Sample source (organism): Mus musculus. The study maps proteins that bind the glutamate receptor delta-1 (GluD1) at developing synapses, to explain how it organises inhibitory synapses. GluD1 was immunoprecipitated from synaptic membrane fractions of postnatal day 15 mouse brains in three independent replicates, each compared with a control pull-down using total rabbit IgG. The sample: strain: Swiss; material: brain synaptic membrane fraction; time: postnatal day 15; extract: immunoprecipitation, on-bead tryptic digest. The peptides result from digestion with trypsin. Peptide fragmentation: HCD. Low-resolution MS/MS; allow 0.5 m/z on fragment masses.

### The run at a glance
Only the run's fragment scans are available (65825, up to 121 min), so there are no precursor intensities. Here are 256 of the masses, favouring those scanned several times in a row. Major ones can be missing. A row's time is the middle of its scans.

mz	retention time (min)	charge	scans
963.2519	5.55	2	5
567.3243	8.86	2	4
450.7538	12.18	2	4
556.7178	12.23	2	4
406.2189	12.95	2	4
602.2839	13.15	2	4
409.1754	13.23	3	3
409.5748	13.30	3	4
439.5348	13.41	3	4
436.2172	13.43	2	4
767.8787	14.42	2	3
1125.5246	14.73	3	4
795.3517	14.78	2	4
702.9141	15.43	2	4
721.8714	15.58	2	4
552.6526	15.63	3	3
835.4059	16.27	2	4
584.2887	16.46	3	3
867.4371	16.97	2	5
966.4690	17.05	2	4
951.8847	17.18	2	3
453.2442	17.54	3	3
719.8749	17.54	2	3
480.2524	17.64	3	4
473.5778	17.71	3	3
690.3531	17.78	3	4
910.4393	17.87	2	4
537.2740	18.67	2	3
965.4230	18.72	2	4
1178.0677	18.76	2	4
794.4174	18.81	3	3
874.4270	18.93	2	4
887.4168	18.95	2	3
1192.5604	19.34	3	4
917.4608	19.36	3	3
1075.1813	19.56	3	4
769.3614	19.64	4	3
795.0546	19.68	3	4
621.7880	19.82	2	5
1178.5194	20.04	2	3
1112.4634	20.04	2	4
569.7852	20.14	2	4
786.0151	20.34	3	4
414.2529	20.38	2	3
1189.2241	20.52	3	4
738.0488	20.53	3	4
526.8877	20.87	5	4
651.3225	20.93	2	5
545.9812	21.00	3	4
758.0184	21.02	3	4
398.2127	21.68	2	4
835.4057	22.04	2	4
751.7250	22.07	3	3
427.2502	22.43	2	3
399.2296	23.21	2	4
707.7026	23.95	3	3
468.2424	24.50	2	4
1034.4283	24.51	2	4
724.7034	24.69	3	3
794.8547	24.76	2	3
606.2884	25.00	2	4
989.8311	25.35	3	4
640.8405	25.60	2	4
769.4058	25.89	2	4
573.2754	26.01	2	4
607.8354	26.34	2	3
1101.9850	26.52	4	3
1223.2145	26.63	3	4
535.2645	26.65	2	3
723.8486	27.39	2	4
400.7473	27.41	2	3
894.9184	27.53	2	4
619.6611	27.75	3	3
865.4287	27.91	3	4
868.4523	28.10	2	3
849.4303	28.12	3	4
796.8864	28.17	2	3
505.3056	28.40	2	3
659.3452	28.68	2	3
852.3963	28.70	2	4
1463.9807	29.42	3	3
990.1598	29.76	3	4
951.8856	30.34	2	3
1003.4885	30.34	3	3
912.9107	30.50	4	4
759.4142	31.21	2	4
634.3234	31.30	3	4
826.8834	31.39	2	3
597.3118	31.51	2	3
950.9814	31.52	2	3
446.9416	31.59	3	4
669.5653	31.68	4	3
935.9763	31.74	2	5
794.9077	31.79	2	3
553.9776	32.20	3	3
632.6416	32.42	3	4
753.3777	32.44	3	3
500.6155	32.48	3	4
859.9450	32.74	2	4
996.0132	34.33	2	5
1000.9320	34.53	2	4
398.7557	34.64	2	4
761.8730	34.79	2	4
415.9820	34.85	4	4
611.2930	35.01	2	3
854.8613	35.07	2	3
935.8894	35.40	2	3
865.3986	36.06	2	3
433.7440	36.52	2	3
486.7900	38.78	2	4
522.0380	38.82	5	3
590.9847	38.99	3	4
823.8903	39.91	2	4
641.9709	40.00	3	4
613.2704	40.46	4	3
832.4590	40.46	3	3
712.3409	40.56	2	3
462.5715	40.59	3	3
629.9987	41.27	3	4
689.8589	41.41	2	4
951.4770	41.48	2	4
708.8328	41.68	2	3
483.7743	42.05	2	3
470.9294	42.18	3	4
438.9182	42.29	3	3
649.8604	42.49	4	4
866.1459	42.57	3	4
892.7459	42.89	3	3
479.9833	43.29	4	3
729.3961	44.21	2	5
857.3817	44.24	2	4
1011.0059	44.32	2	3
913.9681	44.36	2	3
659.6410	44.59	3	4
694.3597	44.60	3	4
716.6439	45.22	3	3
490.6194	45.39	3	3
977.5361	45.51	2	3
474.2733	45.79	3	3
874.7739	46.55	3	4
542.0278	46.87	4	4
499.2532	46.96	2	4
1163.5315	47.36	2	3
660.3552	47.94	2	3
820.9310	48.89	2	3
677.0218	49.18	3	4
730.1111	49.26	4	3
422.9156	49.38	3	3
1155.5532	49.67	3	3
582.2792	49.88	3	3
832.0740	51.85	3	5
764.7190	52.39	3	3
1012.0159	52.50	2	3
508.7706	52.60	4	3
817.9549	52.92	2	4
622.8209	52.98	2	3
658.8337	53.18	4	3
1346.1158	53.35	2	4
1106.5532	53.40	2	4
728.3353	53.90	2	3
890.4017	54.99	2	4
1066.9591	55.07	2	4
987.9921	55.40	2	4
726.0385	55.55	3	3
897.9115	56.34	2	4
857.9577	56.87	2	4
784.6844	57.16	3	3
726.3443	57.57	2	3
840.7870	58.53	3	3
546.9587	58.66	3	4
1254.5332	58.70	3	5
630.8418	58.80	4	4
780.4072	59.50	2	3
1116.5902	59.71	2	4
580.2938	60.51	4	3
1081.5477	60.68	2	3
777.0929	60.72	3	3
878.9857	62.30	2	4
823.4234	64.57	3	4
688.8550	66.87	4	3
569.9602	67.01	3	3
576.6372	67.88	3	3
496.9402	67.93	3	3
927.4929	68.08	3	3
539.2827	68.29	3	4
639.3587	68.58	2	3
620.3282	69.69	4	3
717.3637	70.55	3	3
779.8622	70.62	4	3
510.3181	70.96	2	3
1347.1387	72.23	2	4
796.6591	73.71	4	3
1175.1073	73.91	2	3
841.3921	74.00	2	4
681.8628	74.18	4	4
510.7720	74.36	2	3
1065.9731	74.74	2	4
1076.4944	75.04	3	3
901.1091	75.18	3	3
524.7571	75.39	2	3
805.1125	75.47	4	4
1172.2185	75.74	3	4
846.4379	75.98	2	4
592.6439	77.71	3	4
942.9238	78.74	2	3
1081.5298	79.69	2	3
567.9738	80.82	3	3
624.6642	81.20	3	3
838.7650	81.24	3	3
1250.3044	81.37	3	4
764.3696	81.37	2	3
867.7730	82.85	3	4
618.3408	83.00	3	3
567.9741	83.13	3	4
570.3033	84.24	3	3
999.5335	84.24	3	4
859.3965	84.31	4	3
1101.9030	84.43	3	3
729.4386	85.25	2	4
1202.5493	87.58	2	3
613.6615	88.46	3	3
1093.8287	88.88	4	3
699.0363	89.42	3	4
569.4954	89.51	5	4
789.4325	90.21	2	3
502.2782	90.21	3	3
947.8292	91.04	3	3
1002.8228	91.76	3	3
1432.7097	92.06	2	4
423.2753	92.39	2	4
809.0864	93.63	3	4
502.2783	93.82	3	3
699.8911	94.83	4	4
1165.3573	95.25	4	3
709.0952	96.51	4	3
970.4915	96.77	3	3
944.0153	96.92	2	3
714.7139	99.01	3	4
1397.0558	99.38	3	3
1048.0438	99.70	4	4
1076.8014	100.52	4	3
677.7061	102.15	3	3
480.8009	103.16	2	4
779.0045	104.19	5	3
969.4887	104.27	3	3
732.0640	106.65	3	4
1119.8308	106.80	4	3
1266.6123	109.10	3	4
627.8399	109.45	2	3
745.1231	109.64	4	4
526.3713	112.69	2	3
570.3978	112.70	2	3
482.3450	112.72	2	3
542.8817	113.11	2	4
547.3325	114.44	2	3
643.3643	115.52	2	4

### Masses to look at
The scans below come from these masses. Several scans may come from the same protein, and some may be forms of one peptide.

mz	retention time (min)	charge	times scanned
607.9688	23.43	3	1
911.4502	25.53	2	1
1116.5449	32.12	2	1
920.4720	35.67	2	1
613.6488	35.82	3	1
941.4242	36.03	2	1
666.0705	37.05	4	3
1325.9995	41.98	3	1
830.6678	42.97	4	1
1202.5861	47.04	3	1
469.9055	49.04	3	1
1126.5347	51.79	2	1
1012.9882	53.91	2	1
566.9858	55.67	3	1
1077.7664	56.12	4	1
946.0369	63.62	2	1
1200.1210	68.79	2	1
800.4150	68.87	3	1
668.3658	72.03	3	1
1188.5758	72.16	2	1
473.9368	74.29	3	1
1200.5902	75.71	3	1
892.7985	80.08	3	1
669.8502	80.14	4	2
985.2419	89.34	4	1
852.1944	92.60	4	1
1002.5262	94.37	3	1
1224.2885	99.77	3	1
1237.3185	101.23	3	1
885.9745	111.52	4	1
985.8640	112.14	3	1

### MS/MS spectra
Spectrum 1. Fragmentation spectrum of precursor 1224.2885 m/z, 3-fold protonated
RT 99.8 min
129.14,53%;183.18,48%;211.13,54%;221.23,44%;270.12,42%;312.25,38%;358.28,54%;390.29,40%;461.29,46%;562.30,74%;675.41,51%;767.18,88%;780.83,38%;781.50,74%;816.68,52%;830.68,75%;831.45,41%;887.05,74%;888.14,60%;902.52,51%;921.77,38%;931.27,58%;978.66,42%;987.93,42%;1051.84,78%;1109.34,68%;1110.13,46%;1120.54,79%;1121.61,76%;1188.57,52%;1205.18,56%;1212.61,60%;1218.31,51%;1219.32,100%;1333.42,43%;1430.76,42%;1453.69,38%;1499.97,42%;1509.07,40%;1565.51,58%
What each peak is: 1219.32 y(10), 1120.54 y(9), 1051.84 b(18)^2, 830.68 b(14)^2, 887.05 b(15)^2, 1109.34 b(19)^2, 358.28 b(3), 1188.57 y(20)^2, 1218.31 precursor-H2O^3, 1453.69 y(12), 780.83 b(13)^2
Best hit: IEDLALQNQIREHVISIEDSFVNSQEWTLSR selected as M+1 (fair, 70%); IEDLALQN[+0.9840]QIREHVISIEDSFVNSQEWTLSR (speculative, 5%); IEDLALQ[+0.9840]NQIREHVISIEDSFVNSQEWTLSR (speculative, 5%)

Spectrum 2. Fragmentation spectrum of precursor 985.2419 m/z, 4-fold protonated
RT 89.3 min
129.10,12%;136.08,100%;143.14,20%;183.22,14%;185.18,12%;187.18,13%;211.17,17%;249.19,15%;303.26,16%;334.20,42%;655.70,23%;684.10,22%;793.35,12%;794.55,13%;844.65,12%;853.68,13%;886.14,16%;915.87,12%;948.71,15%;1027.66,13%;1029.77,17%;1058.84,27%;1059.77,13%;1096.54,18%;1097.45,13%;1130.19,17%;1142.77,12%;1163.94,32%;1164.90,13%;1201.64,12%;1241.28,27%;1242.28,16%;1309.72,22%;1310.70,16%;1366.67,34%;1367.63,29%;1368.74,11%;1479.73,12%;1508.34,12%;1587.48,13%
What each peak is: 136.08 Y immonium, 334.20 b(3), 1366.67 y(12), 1163.94 y(32)^3, 1367.63 y(12) 13C, 1058.84 y(29)^3, 655.70 y(11)^2, 684.10 y(12)^2, 1309.72 y(11), 143.14 a(2), 1096.54 y(30)^3, 1029.77 y(28)^3, 1130.19 y(31)^3, 886.14 y(15)^2, 303.26 y(2), 1310.70 y(11) 13C, 1587.48 y(29)^2, 1027.66 y(8), 793.35 y(6), 1479.73 y(13), 1201.64 y(33)^3, 129.10 y(1)-H2O, 1508.34 y(27)^2
Best hit: GLYLTTISATDEDSGKNADIVYQLGPNASFFDLDRK selected as M+3 (good, 85%)

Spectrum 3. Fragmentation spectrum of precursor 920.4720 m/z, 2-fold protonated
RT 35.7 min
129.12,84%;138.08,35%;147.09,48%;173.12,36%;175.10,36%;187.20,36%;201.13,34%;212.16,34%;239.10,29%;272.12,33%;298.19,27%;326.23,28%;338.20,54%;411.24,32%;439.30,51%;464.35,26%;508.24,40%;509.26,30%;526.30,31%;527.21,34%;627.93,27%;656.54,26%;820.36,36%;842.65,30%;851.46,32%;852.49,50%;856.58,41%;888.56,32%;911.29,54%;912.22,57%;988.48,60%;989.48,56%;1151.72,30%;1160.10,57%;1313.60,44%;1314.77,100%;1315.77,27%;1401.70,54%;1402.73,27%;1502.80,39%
What each peak is: 129.12 y(1)-H2O, 988.48 y(9), 911.29 precursor-H2O^2, 338.20 b(3), 439.30 b(4), 147.09 y(1), 1313.60 y(12), 508.24 b(5)-H2O, 820.36 y(7), 173.12 a(2), 201.13 b(2), 851.46 b(8), 411.24 a(4), 526.30 b(5), 464.35 y(4)
Best hit: ISHTSPDIPAEVQMSVK selected as M+1 (good, 95%)

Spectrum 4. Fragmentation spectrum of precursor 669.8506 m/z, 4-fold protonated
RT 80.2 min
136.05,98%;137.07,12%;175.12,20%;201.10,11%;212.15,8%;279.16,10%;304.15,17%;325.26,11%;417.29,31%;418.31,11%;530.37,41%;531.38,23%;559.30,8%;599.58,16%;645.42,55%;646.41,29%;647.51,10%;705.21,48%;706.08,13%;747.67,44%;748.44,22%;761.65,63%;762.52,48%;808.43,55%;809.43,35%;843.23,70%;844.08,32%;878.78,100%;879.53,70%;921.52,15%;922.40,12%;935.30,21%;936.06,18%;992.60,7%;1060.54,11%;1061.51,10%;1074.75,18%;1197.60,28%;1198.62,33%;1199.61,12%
What each peak is: 878.78 b(15)^2, 136.05 Y immonium, 843.23 b(14)^2, 761.65 b(13)^2, 808.43 y(6), 645.42 y(5), 705.21 b(12)^2, 530.37 y(4), 809.43 y(6) 13C, 417.29 y(3), 646.41 y(5) 13C, 1197.60 b(10), 935.30 b(16)^2, 175.12 y(1), 304.15 y(2), 599.58 b(10)^2, 921.52 y(7), 1060.54 b(9), 418.31 y(3) 13C, 201.10 b(2), 992.60 y(8)
Best hit: AEIQRFESVHPNIYAIYDLIER (firm, 99%)

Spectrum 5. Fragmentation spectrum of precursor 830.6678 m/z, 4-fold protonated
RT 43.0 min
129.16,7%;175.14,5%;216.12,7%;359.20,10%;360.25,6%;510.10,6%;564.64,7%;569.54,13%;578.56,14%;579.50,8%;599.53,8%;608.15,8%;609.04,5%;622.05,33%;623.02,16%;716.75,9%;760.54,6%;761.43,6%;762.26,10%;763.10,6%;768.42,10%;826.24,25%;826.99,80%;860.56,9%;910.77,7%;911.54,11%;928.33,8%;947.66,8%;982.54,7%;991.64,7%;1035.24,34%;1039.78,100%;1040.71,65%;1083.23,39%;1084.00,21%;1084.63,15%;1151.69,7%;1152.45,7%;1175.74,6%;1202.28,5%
What each peak is: 1039.78 y(22)^2, 1083.23 y(23)^2, 622.05 b(12)^2, 826.24 precursor-H2O^4, 578.56 b(11)^2, 569.54 b(11)-H2O^2, 768.42 y(24)^3, 359.20 y(3) or b(3), 762.26 y(24)-H2O^3, 860.56 y(18)^2, 947.66 y(20)^2, 1151.69 y(24)^2, 129.16 a(1), 760.54 y(16)^2, 510.10 b(10)^2, 1202.28 y(25)^2, 175.14 y(1)
Best hit: RMAMGVSALTHSPSSSSISSVSSVASSVGGRPSR (good, 90%)

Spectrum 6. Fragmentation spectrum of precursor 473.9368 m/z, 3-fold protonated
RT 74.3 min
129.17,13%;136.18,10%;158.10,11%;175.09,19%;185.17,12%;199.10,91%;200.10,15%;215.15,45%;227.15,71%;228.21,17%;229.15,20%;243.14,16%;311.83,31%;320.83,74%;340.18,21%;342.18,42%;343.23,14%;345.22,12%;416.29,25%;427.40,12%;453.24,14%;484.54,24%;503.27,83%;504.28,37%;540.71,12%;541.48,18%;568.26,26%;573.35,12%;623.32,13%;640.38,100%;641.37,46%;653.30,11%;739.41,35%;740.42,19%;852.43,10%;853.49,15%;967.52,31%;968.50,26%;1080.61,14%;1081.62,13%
What each peak is: 340.18 b(3)-NH3 or y(5)^2, 229.15 b(2), 175.09 y(1), 453.24 y(7)^2, 623.32 b(11)^2, 653.30 y(11)^2, 158.10 y(1)-NH3, 136.18 Y immonium
Best hit: DIKASNILINYR (firm, 99%)

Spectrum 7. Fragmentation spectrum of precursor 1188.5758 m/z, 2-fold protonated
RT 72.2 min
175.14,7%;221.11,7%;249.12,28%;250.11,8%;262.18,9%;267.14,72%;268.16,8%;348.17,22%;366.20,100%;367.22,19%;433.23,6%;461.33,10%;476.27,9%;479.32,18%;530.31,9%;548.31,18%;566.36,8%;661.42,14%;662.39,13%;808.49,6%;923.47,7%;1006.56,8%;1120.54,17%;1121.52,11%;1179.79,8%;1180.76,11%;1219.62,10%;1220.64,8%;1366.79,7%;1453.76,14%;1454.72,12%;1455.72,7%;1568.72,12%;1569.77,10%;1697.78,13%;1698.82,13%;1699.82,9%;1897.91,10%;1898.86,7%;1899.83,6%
What each peak is: 366.20 b(3), 267.14 b(2), 249.12 b(2)-H2O, 348.17 b(3)-H2O, 367.22 b(3) 13C, 479.32 b(4), 548.31 b(5)-H2O, 1120.54 y(9), 1453.76 y(12), 661.42 b(6)-H2O, 1698.82 y(14) 13C, 662.39 y(5), 1697.78 y(14), 1454.72 y(12) 13C, 1568.72 y(13), 1121.52 y(9) 13C, 1569.77 y(13) 13C, 461.33 b(4)-H2O, 1219.62 y(10), 1897.91 y(16), 262.18 y(2), 476.27 y(4), 566.36 b(5), 1006.56 y(8), 1179.79 precursor-H2O^2, 1220.64 y(10) 13C, 175.14 y(1), 1898.86 y(16) 13C, 1366.79 y(11), 923.47 b(8), 808.49 b(7)
Best hit: EHVISIEDSFVNSQEWTLSR (firm, 99%)

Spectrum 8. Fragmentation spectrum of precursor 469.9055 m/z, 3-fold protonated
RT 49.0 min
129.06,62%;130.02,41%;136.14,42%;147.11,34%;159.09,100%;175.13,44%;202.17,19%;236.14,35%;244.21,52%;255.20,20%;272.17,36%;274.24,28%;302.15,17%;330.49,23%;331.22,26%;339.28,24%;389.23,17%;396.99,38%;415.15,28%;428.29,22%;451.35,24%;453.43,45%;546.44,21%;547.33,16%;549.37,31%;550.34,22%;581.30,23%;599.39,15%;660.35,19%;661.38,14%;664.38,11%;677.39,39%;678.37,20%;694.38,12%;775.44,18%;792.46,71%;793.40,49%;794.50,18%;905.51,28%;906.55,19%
What each peak is: 159.09 W immonium, 792.46 y(6), 129.06 y(1)-H2O, 453.43 y(7)^2, 677.39 y(5), 396.99 y(6)^2, 147.11 y(1), 549.37 y(4), 905.51 y(7), 339.28 y(5)^2, 546.44 y(8)^2, 678.37 y(5) 13C, 660.35 y(5)-NH3, 202.17 b(2), 906.55 y(7) 13C, 775.44 y(6)-NH3
Best hit: NSDWIDQFRVK (firm, 99%)

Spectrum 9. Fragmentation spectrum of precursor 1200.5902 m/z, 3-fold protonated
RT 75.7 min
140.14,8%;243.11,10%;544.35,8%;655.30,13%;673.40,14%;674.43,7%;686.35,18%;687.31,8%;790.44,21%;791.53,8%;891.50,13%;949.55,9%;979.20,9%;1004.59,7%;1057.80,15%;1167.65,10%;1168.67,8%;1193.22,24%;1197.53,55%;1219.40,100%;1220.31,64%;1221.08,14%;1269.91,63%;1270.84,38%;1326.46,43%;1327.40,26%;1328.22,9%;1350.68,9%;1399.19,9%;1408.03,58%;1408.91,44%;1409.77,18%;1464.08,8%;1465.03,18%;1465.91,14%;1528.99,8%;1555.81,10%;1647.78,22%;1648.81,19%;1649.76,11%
What each peak is: 1219.40 y(22)^2, 1269.91 y(23)^2, 1408.03 y(25)^2, 1326.46 y(24)^2, 1647.78 y(15), 1648.81 y(15) 13C, 686.35 y(6), 673.40 b(6), 655.30 b(6)-H2O, 243.11 b(2), 1350.68 y(12), 949.55 b(8), 979.20 y(18)^2, 687.31 y(6) 13C, 544.35 b(5), 1528.99 y(27)^2, 1464.08 y(26)^2, 674.43 b(6) 13C
Best hit: LEATEEIYLTPVQRPPDPAEPTSTFMPPTESR (good, 90%)

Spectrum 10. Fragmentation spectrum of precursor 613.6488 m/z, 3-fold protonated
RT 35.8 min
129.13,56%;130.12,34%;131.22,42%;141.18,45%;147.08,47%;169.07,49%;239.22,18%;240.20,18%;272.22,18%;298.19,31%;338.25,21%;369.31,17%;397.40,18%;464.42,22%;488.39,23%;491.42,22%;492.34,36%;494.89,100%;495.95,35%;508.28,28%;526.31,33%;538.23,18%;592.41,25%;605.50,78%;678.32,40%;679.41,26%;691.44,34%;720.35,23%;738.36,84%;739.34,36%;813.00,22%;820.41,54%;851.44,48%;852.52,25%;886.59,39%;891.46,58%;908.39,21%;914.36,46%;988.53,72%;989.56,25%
What each peak is: 494.89 y(9)^2, 738.36 b(7), 988.53 y(9), 891.46 y(8), 129.13 y(1)-H2O, 820.41 y(7), 851.44 b(8), 147.08 y(1), 739.34 b(7) 13C, 691.44 y(6), 526.31 b(5), 508.28 b(5)-H2O, 989.56 y(9) 13C, 592.41 y(5), 852.52 b(8) 13C, 720.35 b(7)-H2O, 464.42 y(4), 338.25 b(3)
Best hit: ISHTSPDIPAEVQMSVK (firm, 99%)

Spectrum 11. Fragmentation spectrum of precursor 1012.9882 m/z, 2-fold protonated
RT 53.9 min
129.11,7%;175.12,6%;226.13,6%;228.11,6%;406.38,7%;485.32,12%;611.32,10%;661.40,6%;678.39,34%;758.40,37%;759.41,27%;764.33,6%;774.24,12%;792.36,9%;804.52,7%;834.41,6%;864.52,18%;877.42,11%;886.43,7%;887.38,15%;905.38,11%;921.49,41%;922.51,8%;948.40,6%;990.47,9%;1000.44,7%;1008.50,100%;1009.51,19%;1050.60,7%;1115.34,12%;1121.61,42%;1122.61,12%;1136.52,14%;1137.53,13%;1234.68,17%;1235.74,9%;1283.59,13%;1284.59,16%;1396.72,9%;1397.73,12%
What each peak is: 1121.61 b(10)-H2O, 758.40 y(7), 1136.52 y(10), 1283.59 y(11), 611.32 b(6)-H2O, 1396.72 y(12), 886.43 y(8), 661.40 y(6), 175.12 y(1)
Best hit: EGSQNLLFSYQPPQSSSR (good, 90%)

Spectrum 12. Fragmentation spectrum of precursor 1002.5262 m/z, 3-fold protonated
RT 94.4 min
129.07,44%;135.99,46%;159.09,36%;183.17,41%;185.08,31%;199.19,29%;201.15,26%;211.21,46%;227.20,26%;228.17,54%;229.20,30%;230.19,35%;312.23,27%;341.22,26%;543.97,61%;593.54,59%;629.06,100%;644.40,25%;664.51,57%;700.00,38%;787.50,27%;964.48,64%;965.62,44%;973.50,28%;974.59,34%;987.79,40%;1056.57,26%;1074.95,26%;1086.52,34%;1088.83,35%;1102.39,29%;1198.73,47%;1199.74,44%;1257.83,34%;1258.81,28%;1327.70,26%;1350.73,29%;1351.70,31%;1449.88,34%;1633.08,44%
What each peak is: 629.06 b(11)^2, 964.48 y(8), 543.97 b(9)^2, 593.54 b(10)^2, 664.51 b(12)^2, 135.99 b(2)^2, 965.62 y(8) 13C, 129.07 a(1) or y(1)-H2O, 700.00 b(13)^2, 1449.88 y(13), 1086.52 b(9), 1350.73 y(12), 973.50 b(8), 1327.70 b(12)
Best hit: RNEFLSPELVAAASAVADSLPFDKQTTK (good, 90%)

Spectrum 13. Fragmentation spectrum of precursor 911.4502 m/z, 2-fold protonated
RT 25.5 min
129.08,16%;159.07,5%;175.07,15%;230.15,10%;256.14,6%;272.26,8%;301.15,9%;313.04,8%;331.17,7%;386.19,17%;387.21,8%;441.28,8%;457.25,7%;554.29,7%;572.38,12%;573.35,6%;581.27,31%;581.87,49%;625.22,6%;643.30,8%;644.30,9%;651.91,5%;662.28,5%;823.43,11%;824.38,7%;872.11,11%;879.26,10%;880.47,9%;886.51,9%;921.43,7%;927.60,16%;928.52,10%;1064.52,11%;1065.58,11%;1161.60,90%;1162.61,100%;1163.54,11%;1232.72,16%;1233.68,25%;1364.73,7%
What each peak is: 1161.60 y(13), 581.27 y(13)^2, 386.19 y(4), 1232.72 y(14), 175.07 y(1), 572.38 b(6)-H2O or y(13)-H2O^2, 823.43 y(9), 1064.52 y(12), 230.15 b(3), 880.47 y(10), 644.30 b(7)-NH3, 643.30 b(7)-H2O, 441.28 b(5)-H2O, 313.04 b(4)-H2O, 824.38 y(9) 13C, 457.25 y(5), 331.17 b(4), 159.07 b(2)
Best hit: SAATQMAPPSGPPATAPGGR (firm, 99%)

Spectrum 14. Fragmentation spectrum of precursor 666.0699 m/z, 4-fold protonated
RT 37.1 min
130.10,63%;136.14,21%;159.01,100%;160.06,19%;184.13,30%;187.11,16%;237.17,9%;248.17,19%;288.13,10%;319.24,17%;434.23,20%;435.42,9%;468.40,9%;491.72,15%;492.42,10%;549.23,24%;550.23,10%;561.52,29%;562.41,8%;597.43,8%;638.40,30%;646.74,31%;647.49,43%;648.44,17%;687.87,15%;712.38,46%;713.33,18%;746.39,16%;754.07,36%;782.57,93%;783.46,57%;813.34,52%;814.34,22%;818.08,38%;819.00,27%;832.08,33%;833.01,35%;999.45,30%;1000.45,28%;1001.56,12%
What each peak is: -
Best hit: unidentified

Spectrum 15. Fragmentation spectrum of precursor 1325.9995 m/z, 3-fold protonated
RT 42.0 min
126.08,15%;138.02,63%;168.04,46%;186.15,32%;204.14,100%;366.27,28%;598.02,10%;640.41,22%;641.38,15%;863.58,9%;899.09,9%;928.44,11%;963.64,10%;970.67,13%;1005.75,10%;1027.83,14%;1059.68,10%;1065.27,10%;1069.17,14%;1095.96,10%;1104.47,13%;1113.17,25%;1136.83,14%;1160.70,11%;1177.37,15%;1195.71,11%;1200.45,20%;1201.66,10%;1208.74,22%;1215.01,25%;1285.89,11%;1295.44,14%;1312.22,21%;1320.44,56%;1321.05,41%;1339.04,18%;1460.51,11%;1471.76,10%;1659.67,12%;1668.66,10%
What each peak is: 186.15 b(3)^2, 1215.01 b(36)^3, 640.41 y(6), 1177.37 b(35)^3 or b(23)^2, 1027.83 b(20)^2, 1069.17 b(21)-H2O^2, 1104.47 b(22)-H2O^2, 970.67 y(10), 1659.67 b(33)-H2O^2 or b(33)-NH3^2, 1668.66 b(33)^2, 598.02 y(12)^2
Best hit: LTRQPTAEGSGSDTHSVESLTAQNLSLHSGTATPPLTGR selected as M+1 (speculative, 30%)

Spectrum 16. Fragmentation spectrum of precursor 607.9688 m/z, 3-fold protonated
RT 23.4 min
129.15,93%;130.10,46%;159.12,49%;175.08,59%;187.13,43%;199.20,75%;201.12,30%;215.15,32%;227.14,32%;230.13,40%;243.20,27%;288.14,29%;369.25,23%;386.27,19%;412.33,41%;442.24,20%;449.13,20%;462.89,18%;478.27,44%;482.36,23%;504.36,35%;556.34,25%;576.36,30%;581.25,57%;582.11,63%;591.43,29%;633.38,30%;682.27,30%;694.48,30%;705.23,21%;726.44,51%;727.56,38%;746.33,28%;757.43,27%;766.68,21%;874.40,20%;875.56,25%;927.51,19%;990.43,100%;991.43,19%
The same neutral mass as scan 13, at another charge, but 2 min earlier. Recurring here: scan 13's b(2), b(3), y(1), y(4) and y(13)^2.
What each peak is: 175.08 y(1), 581.25 y(13)^2, 726.44 y(8), 159.12 b(2), 412.33 y(9)^2, 230.13 b(3), 682.27 y(15)^2, 746.33 y(16)^2, 369.25 y(4)-NH3, 442.24 b(5)-NH3, 386.27 y(4), 462.89 b(10)-H2O^2
Best hit: SAATQMAPPSGPPATAPGGR (good, 90%)

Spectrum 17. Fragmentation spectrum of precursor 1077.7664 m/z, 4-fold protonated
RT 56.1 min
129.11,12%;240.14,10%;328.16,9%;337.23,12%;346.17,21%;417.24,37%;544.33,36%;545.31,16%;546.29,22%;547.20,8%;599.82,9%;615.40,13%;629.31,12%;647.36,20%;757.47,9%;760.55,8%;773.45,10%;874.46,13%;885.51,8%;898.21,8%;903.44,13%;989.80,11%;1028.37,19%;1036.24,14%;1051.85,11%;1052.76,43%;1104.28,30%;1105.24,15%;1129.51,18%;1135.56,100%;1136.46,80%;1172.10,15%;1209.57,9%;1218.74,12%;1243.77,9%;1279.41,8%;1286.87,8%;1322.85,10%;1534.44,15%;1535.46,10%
What each peak is: -
Best hit: no reliable match

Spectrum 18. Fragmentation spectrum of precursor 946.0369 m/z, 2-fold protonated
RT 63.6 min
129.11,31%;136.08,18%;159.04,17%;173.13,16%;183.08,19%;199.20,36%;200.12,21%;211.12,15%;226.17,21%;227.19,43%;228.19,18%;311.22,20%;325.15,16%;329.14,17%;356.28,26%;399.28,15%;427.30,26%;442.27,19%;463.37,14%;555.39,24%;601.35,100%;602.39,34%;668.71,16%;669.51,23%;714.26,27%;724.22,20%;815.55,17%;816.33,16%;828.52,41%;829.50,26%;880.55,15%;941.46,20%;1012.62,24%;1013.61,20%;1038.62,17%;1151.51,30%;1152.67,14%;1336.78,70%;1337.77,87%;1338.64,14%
What each peak is: 601.35 y(6), 1336.78 y(13), 227.19 b(2), 199.20 a(2), 602.39 y(6) 13C, 129.11 y(1)-H2O, 427.30 b(4), 356.28 b(3), 1012.62 y(10), 555.39 b(5), 941.46 y(9), 329.14 y(3)-NH3, 880.55 y(17)-H2O^2, 399.28 a(4) or y(4)-H2O
Best hit: LLEAQPQVANLLPSAAQK (good, 90%)

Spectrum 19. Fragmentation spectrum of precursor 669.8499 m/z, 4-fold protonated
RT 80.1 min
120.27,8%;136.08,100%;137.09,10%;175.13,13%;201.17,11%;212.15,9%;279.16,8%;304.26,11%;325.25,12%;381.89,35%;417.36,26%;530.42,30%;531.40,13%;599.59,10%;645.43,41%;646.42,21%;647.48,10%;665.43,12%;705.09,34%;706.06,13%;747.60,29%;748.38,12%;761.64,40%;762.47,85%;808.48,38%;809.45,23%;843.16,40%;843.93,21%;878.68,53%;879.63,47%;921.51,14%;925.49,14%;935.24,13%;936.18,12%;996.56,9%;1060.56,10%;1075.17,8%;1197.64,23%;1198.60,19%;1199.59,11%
Same precursor as scan 4 and at about the same time. The peaks in common include scan 4's b(16)^2, y(1), y(2), y(3), y(4), y(5), y(6) and y(7).
What each peak is: 136.08 Y immonium, 878.68 b(15)^2, 645.43 y(5), 761.64 b(13)^2, 843.16 b(14)^2, 808.48 y(6), 705.09 b(12)^2, 530.42 y(4), 417.36 y(3), 1197.64 b(10), 809.45 y(6) 13C, 646.42 y(5) 13C, 1198.60 b(10) 13C, 921.51 y(7), 531.40 y(4) 13C, 935.24 b(16)^2, 175.13 y(1), 665.43 precursor-H2O^4, 304.26 y(2), 201.17 b(2), 599.59 b(10)^2, 1060.56 b(9), 120.27 F immonium
Best hit: AEIQRFESVHPNIYAIYDLIER (firm, 99%)

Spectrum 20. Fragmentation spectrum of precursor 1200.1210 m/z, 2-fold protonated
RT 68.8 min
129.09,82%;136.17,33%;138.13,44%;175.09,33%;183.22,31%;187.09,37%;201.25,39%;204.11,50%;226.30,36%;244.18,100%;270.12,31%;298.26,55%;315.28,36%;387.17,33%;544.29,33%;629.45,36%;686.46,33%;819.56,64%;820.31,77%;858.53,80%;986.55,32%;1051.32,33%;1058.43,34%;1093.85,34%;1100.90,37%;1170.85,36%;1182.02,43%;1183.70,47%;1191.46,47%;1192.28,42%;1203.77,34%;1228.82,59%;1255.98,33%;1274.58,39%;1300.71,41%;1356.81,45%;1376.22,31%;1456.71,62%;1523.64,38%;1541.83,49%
What each peak is: 244.18 y(2), 129.09 y(1)-H2O, 858.53 y(8), 1541.83 b(14), 1191.46 precursor-H2O^2, 1356.81 y(13), 1300.71 b(12), 226.30 y(2)-H2O, 629.45 b(5), 315.28 y(3), 387.17 b(3), 686.46 b(6), 986.55 y(9)
Best hit: KEEIEGEEVSGLIQPAEVFAPK (good, 90%)

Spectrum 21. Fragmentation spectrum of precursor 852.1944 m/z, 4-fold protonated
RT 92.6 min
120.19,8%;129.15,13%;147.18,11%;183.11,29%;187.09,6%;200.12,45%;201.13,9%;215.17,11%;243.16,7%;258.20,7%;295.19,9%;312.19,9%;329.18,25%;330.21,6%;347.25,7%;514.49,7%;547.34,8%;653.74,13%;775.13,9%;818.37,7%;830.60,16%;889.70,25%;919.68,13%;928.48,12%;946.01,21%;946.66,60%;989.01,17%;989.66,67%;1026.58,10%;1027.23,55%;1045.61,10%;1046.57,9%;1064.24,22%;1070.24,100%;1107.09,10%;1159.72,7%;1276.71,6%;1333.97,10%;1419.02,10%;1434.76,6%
What each peak is: 200.12 b(2), 183.11 b(2)-NH3, 329.18 b(3), 946.01 y(25)^3, 989.01 y(26)^3, 830.60 b(15)^2 or b(22)^3, 129.15 y(1)-H2O, 653.74 y(11)^2, 147.18 y(1), 1026.58 y(27)^3, 1045.61 y(9), 312.19 b(3)-NH3, 120.19 F immonium, 547.34 y(5), 258.20 y(2)-H2O, 514.49 y(9)-H2O^2, 347.25 y(3), 1434.76 y(12)
Best hit: AQELEGLDVEYRGQAQAIEFLKEQISLAEK (good, 90%)

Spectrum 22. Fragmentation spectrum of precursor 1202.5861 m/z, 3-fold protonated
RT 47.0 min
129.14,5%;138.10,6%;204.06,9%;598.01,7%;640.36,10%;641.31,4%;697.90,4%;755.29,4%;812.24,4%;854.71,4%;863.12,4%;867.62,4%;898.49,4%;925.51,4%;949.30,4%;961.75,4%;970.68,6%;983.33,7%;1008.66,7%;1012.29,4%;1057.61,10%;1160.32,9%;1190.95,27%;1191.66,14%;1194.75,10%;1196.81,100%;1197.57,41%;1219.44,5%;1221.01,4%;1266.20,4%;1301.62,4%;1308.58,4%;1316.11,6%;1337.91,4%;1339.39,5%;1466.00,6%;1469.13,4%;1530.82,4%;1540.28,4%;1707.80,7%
What each peak is: 1057.61 y(11), 640.36 y(6), 1194.75 y(12), 598.01 y(12)^2, 970.68 y(10), 1219.44 y(24)^2, 641.31 y(6) 13C, 961.75 y(19)^2, 697.90 y(14)^2, 1530.82 y(31)-H2O^2
Best hit: QPTAEGSGSDTHSVESLTAQNLSLHSGTATPPLTGR selected as M+1 (speculative, 35%); QPTAEGSGSDTHSVESLTAQN[+0.9840]LSLHSGTATPPLTGR (speculative, 25%); QPTAEGSGSDTHSVESLTAQ[+0.9840]NLSLHSGTATPPLTGR (speculative, 15%)

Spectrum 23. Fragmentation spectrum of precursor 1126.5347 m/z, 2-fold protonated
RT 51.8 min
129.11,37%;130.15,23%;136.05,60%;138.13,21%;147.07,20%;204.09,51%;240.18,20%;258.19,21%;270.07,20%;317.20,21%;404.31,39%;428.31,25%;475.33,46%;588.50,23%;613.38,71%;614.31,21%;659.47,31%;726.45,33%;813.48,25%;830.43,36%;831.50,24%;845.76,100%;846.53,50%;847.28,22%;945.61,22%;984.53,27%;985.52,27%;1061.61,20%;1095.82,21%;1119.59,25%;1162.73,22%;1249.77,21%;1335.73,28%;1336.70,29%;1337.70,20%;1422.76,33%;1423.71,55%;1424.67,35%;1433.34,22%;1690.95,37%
What each peak is: 845.76 y(18)^2, 204.09 y(2), 475.33 y(5), 404.31 y(4), 129.11 y(1)-H2O, 830.43 b(9), 1422.76 y(15), 659.47 y(7), 1336.70 y(14) 13C, 1335.73 y(14), 831.50 b(9) 13C, 588.50 y(6), 945.61 y(10), 317.20 y(3), 147.07 y(1)
Best hit: TSGSDDPGLSSSTDSAQALASLGK (good, 90%)

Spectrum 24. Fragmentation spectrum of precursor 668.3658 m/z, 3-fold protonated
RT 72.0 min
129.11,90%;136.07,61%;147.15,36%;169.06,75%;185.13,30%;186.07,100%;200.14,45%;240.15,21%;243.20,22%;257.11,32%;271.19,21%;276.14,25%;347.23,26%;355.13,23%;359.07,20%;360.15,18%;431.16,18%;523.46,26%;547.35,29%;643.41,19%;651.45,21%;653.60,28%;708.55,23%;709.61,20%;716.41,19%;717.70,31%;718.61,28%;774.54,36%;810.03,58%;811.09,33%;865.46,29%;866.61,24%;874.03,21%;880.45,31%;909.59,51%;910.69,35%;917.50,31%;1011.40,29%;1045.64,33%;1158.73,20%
Against scan 21, the neutral mass is about 1402.67 Da lighter. Shared peaks include scan 21's y(1), y(3), y(5), y(9) and y(11)^2.
What each peak is: 186.07 b(2), 129.11 y(1)-H2O, 169.06 b(2)-NH3, 810.03 y(14)^2, 909.59 y(16)^2, 774.54 y(13)^2, 147.15 y(1), 1045.64 y(9), 257.11 b(3), 717.70 y(12)^2, 917.50 y(8), 547.35 y(5), 865.46 y(15)-NH3^2 or y(15)-H2O^2, 653.60 y(11)^2, 523.46 y(9)^2, 347.23 y(3), 276.14 y(2), 874.03 y(15)^2, 240.15 b(3)-NH3, 1158.73 y(10), 643.41 y(6)-NH3
Best hit: GQAQAIEFLKEQISLAEK (firm, 99%)

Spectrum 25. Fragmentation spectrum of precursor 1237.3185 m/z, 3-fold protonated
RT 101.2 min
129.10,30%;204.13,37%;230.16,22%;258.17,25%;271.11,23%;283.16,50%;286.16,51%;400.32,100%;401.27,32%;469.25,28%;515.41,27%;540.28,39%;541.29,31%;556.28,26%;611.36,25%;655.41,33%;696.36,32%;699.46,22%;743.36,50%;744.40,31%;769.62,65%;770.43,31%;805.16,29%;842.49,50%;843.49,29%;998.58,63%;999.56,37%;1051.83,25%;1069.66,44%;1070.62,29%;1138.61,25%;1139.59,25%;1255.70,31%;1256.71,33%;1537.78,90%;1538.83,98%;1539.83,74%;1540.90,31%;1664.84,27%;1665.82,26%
What each peak is: 400.32 y(4), 1538.83 y(15) 13C, 1537.78 y(15), 769.62 y(15)^2, 998.58 y(10), 286.16 b(2), 842.49 y(8), 743.36 y(7), 1069.66 y(11), 999.56 y(10) 13C, 204.13 y(2), 655.41 b(6), 401.27 y(4) 13C, 1255.70 y(12), 744.40 y(7) 13C, 129.10 y(1)-H2O, 1070.62 y(11) 13C, 843.49 y(8) 13C, 805.16 y(16)^2, 469.25 b(9)^2, 515.41 y(5), 556.28 b(5), 258.17 a(2) or y(5)^2, 1051.83 b(19)^2
Best hit: VWVNGVKPGVVQYLGETQFAPGQWAGVVLDDPVGK (good, 90%)

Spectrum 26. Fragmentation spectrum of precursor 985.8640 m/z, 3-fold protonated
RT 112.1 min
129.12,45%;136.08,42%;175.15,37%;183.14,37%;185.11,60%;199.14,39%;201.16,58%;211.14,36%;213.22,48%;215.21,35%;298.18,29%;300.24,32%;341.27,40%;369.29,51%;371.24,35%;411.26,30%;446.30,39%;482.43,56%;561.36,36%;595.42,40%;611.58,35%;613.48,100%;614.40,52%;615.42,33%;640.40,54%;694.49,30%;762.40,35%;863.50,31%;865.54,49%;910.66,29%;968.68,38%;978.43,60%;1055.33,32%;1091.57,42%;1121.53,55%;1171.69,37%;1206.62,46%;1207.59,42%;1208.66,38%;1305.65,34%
What each peak is: 185.11 a(2), 978.43 y(9), 213.22 b(2), 1206.62 y(11), 129.12 y(1)-H2O, 1091.57 y(10), 1207.59 y(11) 13C, 762.40 y(7), 1305.65 y(12), 863.50 y(8), 694.49 b(7)
Best hit: LVPLSAIPGSVVAEVFAVDIDTGMNAELK (good, 90%)

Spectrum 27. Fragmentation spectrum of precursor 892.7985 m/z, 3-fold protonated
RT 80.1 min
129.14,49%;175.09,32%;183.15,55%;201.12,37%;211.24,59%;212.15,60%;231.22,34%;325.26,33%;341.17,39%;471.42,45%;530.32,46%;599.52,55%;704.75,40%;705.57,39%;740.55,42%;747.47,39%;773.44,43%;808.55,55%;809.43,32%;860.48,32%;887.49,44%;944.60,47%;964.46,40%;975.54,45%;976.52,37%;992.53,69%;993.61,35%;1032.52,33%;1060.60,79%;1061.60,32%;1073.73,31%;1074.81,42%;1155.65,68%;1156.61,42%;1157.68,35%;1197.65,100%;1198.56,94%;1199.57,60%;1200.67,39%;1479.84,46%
The same neutral mass as scan 4, in a different charge state and at about the same time. Recurring here: that scan's b(9), b(10), b(10)^2, b(12)^2, y(1), y(4), y(6) and y(8).
What each peak is: 1197.65 b(10), 1198.56 b(10) 13C, 1060.60 b(9), 992.53 y(8), 1155.65 y(9), 599.52 b(10)^2, 808.55 y(6), 183.15 b(2)-H2O, 1479.84 y(12), 530.32 y(4), 1156.61 y(9) 13C, 740.55 y(12)^2, 704.75 b(12)^2, 201.12 b(2), 993.61 y(8) 13C, 175.09 y(1), 1061.60 b(9) 13C, 809.43 y(6) 13C
Best hit: AEIQRFESVHPNIYAIYDLIER (good, 90%)

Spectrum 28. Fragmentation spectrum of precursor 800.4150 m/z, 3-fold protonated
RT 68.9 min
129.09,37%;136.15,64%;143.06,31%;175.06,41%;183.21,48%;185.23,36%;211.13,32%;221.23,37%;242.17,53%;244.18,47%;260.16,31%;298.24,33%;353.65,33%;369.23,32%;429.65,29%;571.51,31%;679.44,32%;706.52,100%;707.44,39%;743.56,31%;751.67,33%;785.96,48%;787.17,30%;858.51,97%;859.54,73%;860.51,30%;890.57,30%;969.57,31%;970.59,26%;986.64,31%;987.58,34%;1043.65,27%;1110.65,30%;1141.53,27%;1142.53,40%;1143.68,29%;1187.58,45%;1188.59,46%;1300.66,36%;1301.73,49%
The same neutral mass as scan 20, at another charge and at about the same time. The peaks in common include scan 20's b(12), y(2), y(8) and y(9).
What each peak is: 858.51 y(8), 244.18 y(2), 1187.58 b(11), 129.09 y(1)-H2O, 1300.66 b(12), 369.23 b(3)-H2O, 969.57 b(18)^2, 986.64 y(9), 429.65 y(8)^2
Best hit: KEEIEGEEVSGLIQPAEVFAPK (good, 90%)

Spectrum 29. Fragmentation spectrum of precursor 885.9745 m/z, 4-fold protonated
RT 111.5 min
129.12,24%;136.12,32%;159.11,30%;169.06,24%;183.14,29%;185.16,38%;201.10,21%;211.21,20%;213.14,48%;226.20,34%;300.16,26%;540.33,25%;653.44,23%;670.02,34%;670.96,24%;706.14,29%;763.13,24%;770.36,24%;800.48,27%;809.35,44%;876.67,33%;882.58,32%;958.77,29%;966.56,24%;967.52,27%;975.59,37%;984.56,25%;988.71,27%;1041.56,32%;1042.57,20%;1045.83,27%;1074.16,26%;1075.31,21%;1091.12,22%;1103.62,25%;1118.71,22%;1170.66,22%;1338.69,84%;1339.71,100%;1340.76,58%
What each peak is: 1338.69 y(12), 213.14 b(2), 185.16 a(2), 670.02 y(12)^2, 1041.56 y(9), 136.12 Y immonium, 706.14 b(14)^2, 988.71 b(20)^2, 967.52 y(8)-NH3 or a(9), 800.48 y(6), 984.56 y(8), 540.33 y(4), 966.56 y(8)-H2O, 653.44 y(5) or b(6), 1170.66 y(10), 1042.57 y(9) 13C
Best hit: VLLDPDGREEATGGLLGGPQLLPAEGALFLTTYR selected as M+1 (tentative, 40%)

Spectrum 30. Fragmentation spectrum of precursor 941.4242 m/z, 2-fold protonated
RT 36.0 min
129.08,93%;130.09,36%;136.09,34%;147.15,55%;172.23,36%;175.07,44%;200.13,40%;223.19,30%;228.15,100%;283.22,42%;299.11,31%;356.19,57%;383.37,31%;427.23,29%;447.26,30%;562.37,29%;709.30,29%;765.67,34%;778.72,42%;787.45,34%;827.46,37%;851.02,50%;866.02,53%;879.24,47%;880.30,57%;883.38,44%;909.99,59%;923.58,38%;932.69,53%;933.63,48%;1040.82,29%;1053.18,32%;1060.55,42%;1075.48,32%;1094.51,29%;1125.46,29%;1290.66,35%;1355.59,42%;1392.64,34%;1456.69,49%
What each peak is: 228.15 b(2), 129.08 y(1)-H2O, 356.19 b(3), 147.15 y(1), 932.69 precursor-H2O^2, 1060.55 b(10), 200.13 a(2), 447.26 y(3), 709.30 y(5), 562.37 y(4), 427.23 b(4)
Best hit: VQQATTENMGLM[+15.9949]DNWK (firm, 98%)

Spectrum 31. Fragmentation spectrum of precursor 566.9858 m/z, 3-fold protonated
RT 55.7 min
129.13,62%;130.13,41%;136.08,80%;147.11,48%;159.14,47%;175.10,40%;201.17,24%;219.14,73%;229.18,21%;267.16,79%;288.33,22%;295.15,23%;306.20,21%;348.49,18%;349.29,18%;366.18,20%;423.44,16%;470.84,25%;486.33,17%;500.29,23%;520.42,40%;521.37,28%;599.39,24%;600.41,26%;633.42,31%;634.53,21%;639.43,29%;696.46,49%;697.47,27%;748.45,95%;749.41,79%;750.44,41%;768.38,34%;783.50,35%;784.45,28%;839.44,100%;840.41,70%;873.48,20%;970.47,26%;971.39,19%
What each peak is: 748.45 b(6), 136.08 Y immonium, 129.13 a(1) or y(1)-H2O, 696.46 y(6), 147.11 y(1), 520.42 b(4), 783.50 y(7), 633.42 b(5), 697.47 y(6) 13C, 599.39 y(5), 423.44 b(7)^2
Best hit: RYSLIDPASPPELLK (firm, 99%)

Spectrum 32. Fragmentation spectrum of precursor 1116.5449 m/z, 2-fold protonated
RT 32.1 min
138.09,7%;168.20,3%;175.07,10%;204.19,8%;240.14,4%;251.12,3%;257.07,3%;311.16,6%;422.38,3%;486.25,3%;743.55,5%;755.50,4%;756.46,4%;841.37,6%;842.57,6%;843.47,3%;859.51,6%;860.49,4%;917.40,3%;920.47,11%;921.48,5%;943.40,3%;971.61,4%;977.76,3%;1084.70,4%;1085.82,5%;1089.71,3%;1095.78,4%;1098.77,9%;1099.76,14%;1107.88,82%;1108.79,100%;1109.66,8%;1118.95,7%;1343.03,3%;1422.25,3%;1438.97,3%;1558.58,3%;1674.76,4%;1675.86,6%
What each peak is: 1107.88 precursor-H2O^2, 175.07 y(1), 841.37 b(9)-H2O, 311.16 b(3)-NH3, 743.55 y(6)-NH3, 240.14 b(2)-NH3, 971.61 y(8)-NH3, 917.40 y(17)^2, 257.07 b(2), 486.25 y(4)-NH3
Best hit: QQAAMGSQGNLSAEVEQATRR (good, 90%)

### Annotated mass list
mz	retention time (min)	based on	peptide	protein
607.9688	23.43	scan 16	SAATQMAPPSGPPATAPGGR	Mapk8ip1
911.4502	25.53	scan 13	SAATQMAPPSGPPATAPGGR	Mapk8ip1
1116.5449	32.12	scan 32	QQAAMGSQGNLSAEVEQATRR	Atp6v1g2
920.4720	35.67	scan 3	ISHTSPDIPAEVQMSVK selected as M+1	Syt6
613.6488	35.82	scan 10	ISHTSPDIPAEVQMSVK	Syt6
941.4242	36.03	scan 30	VQQATTENMGLM[+15.9949]DNWK	Clip2
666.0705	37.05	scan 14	unlabelled	-
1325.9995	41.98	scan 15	LTRQPTAEGSGSDTHSVESLTAQNLSLHSGTATPPLTGR selected as M+1 (only a guess)	Clip2, if the peptide is right
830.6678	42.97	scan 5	RMAMGVSALTHSPSSSSISSVSSVASSVGGRPSR	Clip2
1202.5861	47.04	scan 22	QPTAEGSGSDTHSVESLTAQNLSLHSGTATPPLTGR selected as M+1 (only a guess)	Clip2, if the peptide is right
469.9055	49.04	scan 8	NSDWIDQFRVK	Mapk8ip1
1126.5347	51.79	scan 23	TSGSDDPGLSSSTDSAQALASLGK	Ehbp1
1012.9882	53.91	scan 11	EGSQNLLFSYQPPQSSSR	Robo1
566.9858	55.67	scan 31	RYSLIDPASPPELLK	Clip2
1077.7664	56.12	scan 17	unlabelled	-
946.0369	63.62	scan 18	LLEAQPQVANLLPSAAQK	Ehbp1
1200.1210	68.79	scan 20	KEEIEGEEVSGLIQPAEVFAPK	Sbf2
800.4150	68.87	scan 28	KEEIEGEEVSGLIQPAEVFAPK	Sbf2
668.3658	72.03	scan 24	GQAQAIEFLKEQISLAEK	Clip2
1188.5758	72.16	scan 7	EHVISIEDSFVNSQEWTLSR	Agap3
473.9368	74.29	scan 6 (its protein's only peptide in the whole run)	DIKASNILINYR	non-specific serine/threonine protein kinase (J3QK59) (rests on one peptide)
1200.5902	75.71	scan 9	LEATEEIYLTPVQRPPDPAEPTSTFMPPTESR	Mapk8ip1
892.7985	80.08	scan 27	AEIQRFESVHPNIYAIYDLIER	Agap3
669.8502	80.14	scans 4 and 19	AEIQRFESVHPNIYAIYDLIER	Agap3
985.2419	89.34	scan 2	GLYLTTISATDEDSGKNADIVYQLGPNASFFDLDRK selected as M+3	Pcdh9
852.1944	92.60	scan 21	AQELEGLDVEYRGQAQAIEFLKEQISLAEK	Clip2
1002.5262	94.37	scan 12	RNEFLSPELVAAASAVADSLPFDKQTTK	Mrps31
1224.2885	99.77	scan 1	IEDLALQNQIREHVISIEDSFVNSQEWTLSR selected as M+1 (modification uncertain)	Agap3
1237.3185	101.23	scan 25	VWVNGVKPGVVQYLGETQFAPGQWAGVVLDDPVGK	Clip2
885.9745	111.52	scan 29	VLLDPDGREEATGGLLGGPQLLPAEGALFLTTYR selected as M+1 (only a guess)	Sbf2, if the peptide is right
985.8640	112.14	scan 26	LVPLSAIPGSVVAEVFAVDIDTGMNAELK	Pcdh9

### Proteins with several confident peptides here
- Scans 1, 4, 7, 19 and 27: 3 peptides of Arf-GAP with GTPase, ANK repeat and PH domain-containing protein 3 (Agap3, Q8VHH5). These scans cover residues 70-122 of its 910 residues.
- Scans 2 and 26: 2 peptides of Protocadherin 9 (Pcdh9, F8VPK8). These scans cover residues 485-520 and 686-714 of its 1237 residues.
- Scans 5, 21, 24, 25, 30 and 31: 6 peptides of CAP-Gly domain-containing linker protein 2 (Clip2, Q9Z0H8). These scans cover residues 86-120, 304-337, 600-615, 733-762 and 972-986 of its 1047 residues. Scans 15 and 22 may belong here too.
- Scans 8, 9, 13 and 16: 3 peptides of C-Jun-amino-terminal kinase-interacting protein 1 (Mapk8ip1, Q9WVI9). These scans cover residues 236-255, 271-302 and 556-566 of its 707 residues.
- Scans 18 and 23: 2 peptides of EH domain-binding protein 1 (Ehbp1, Q69ZW3). These scans cover residues 673-696 and 957-974 of its 1231 residues.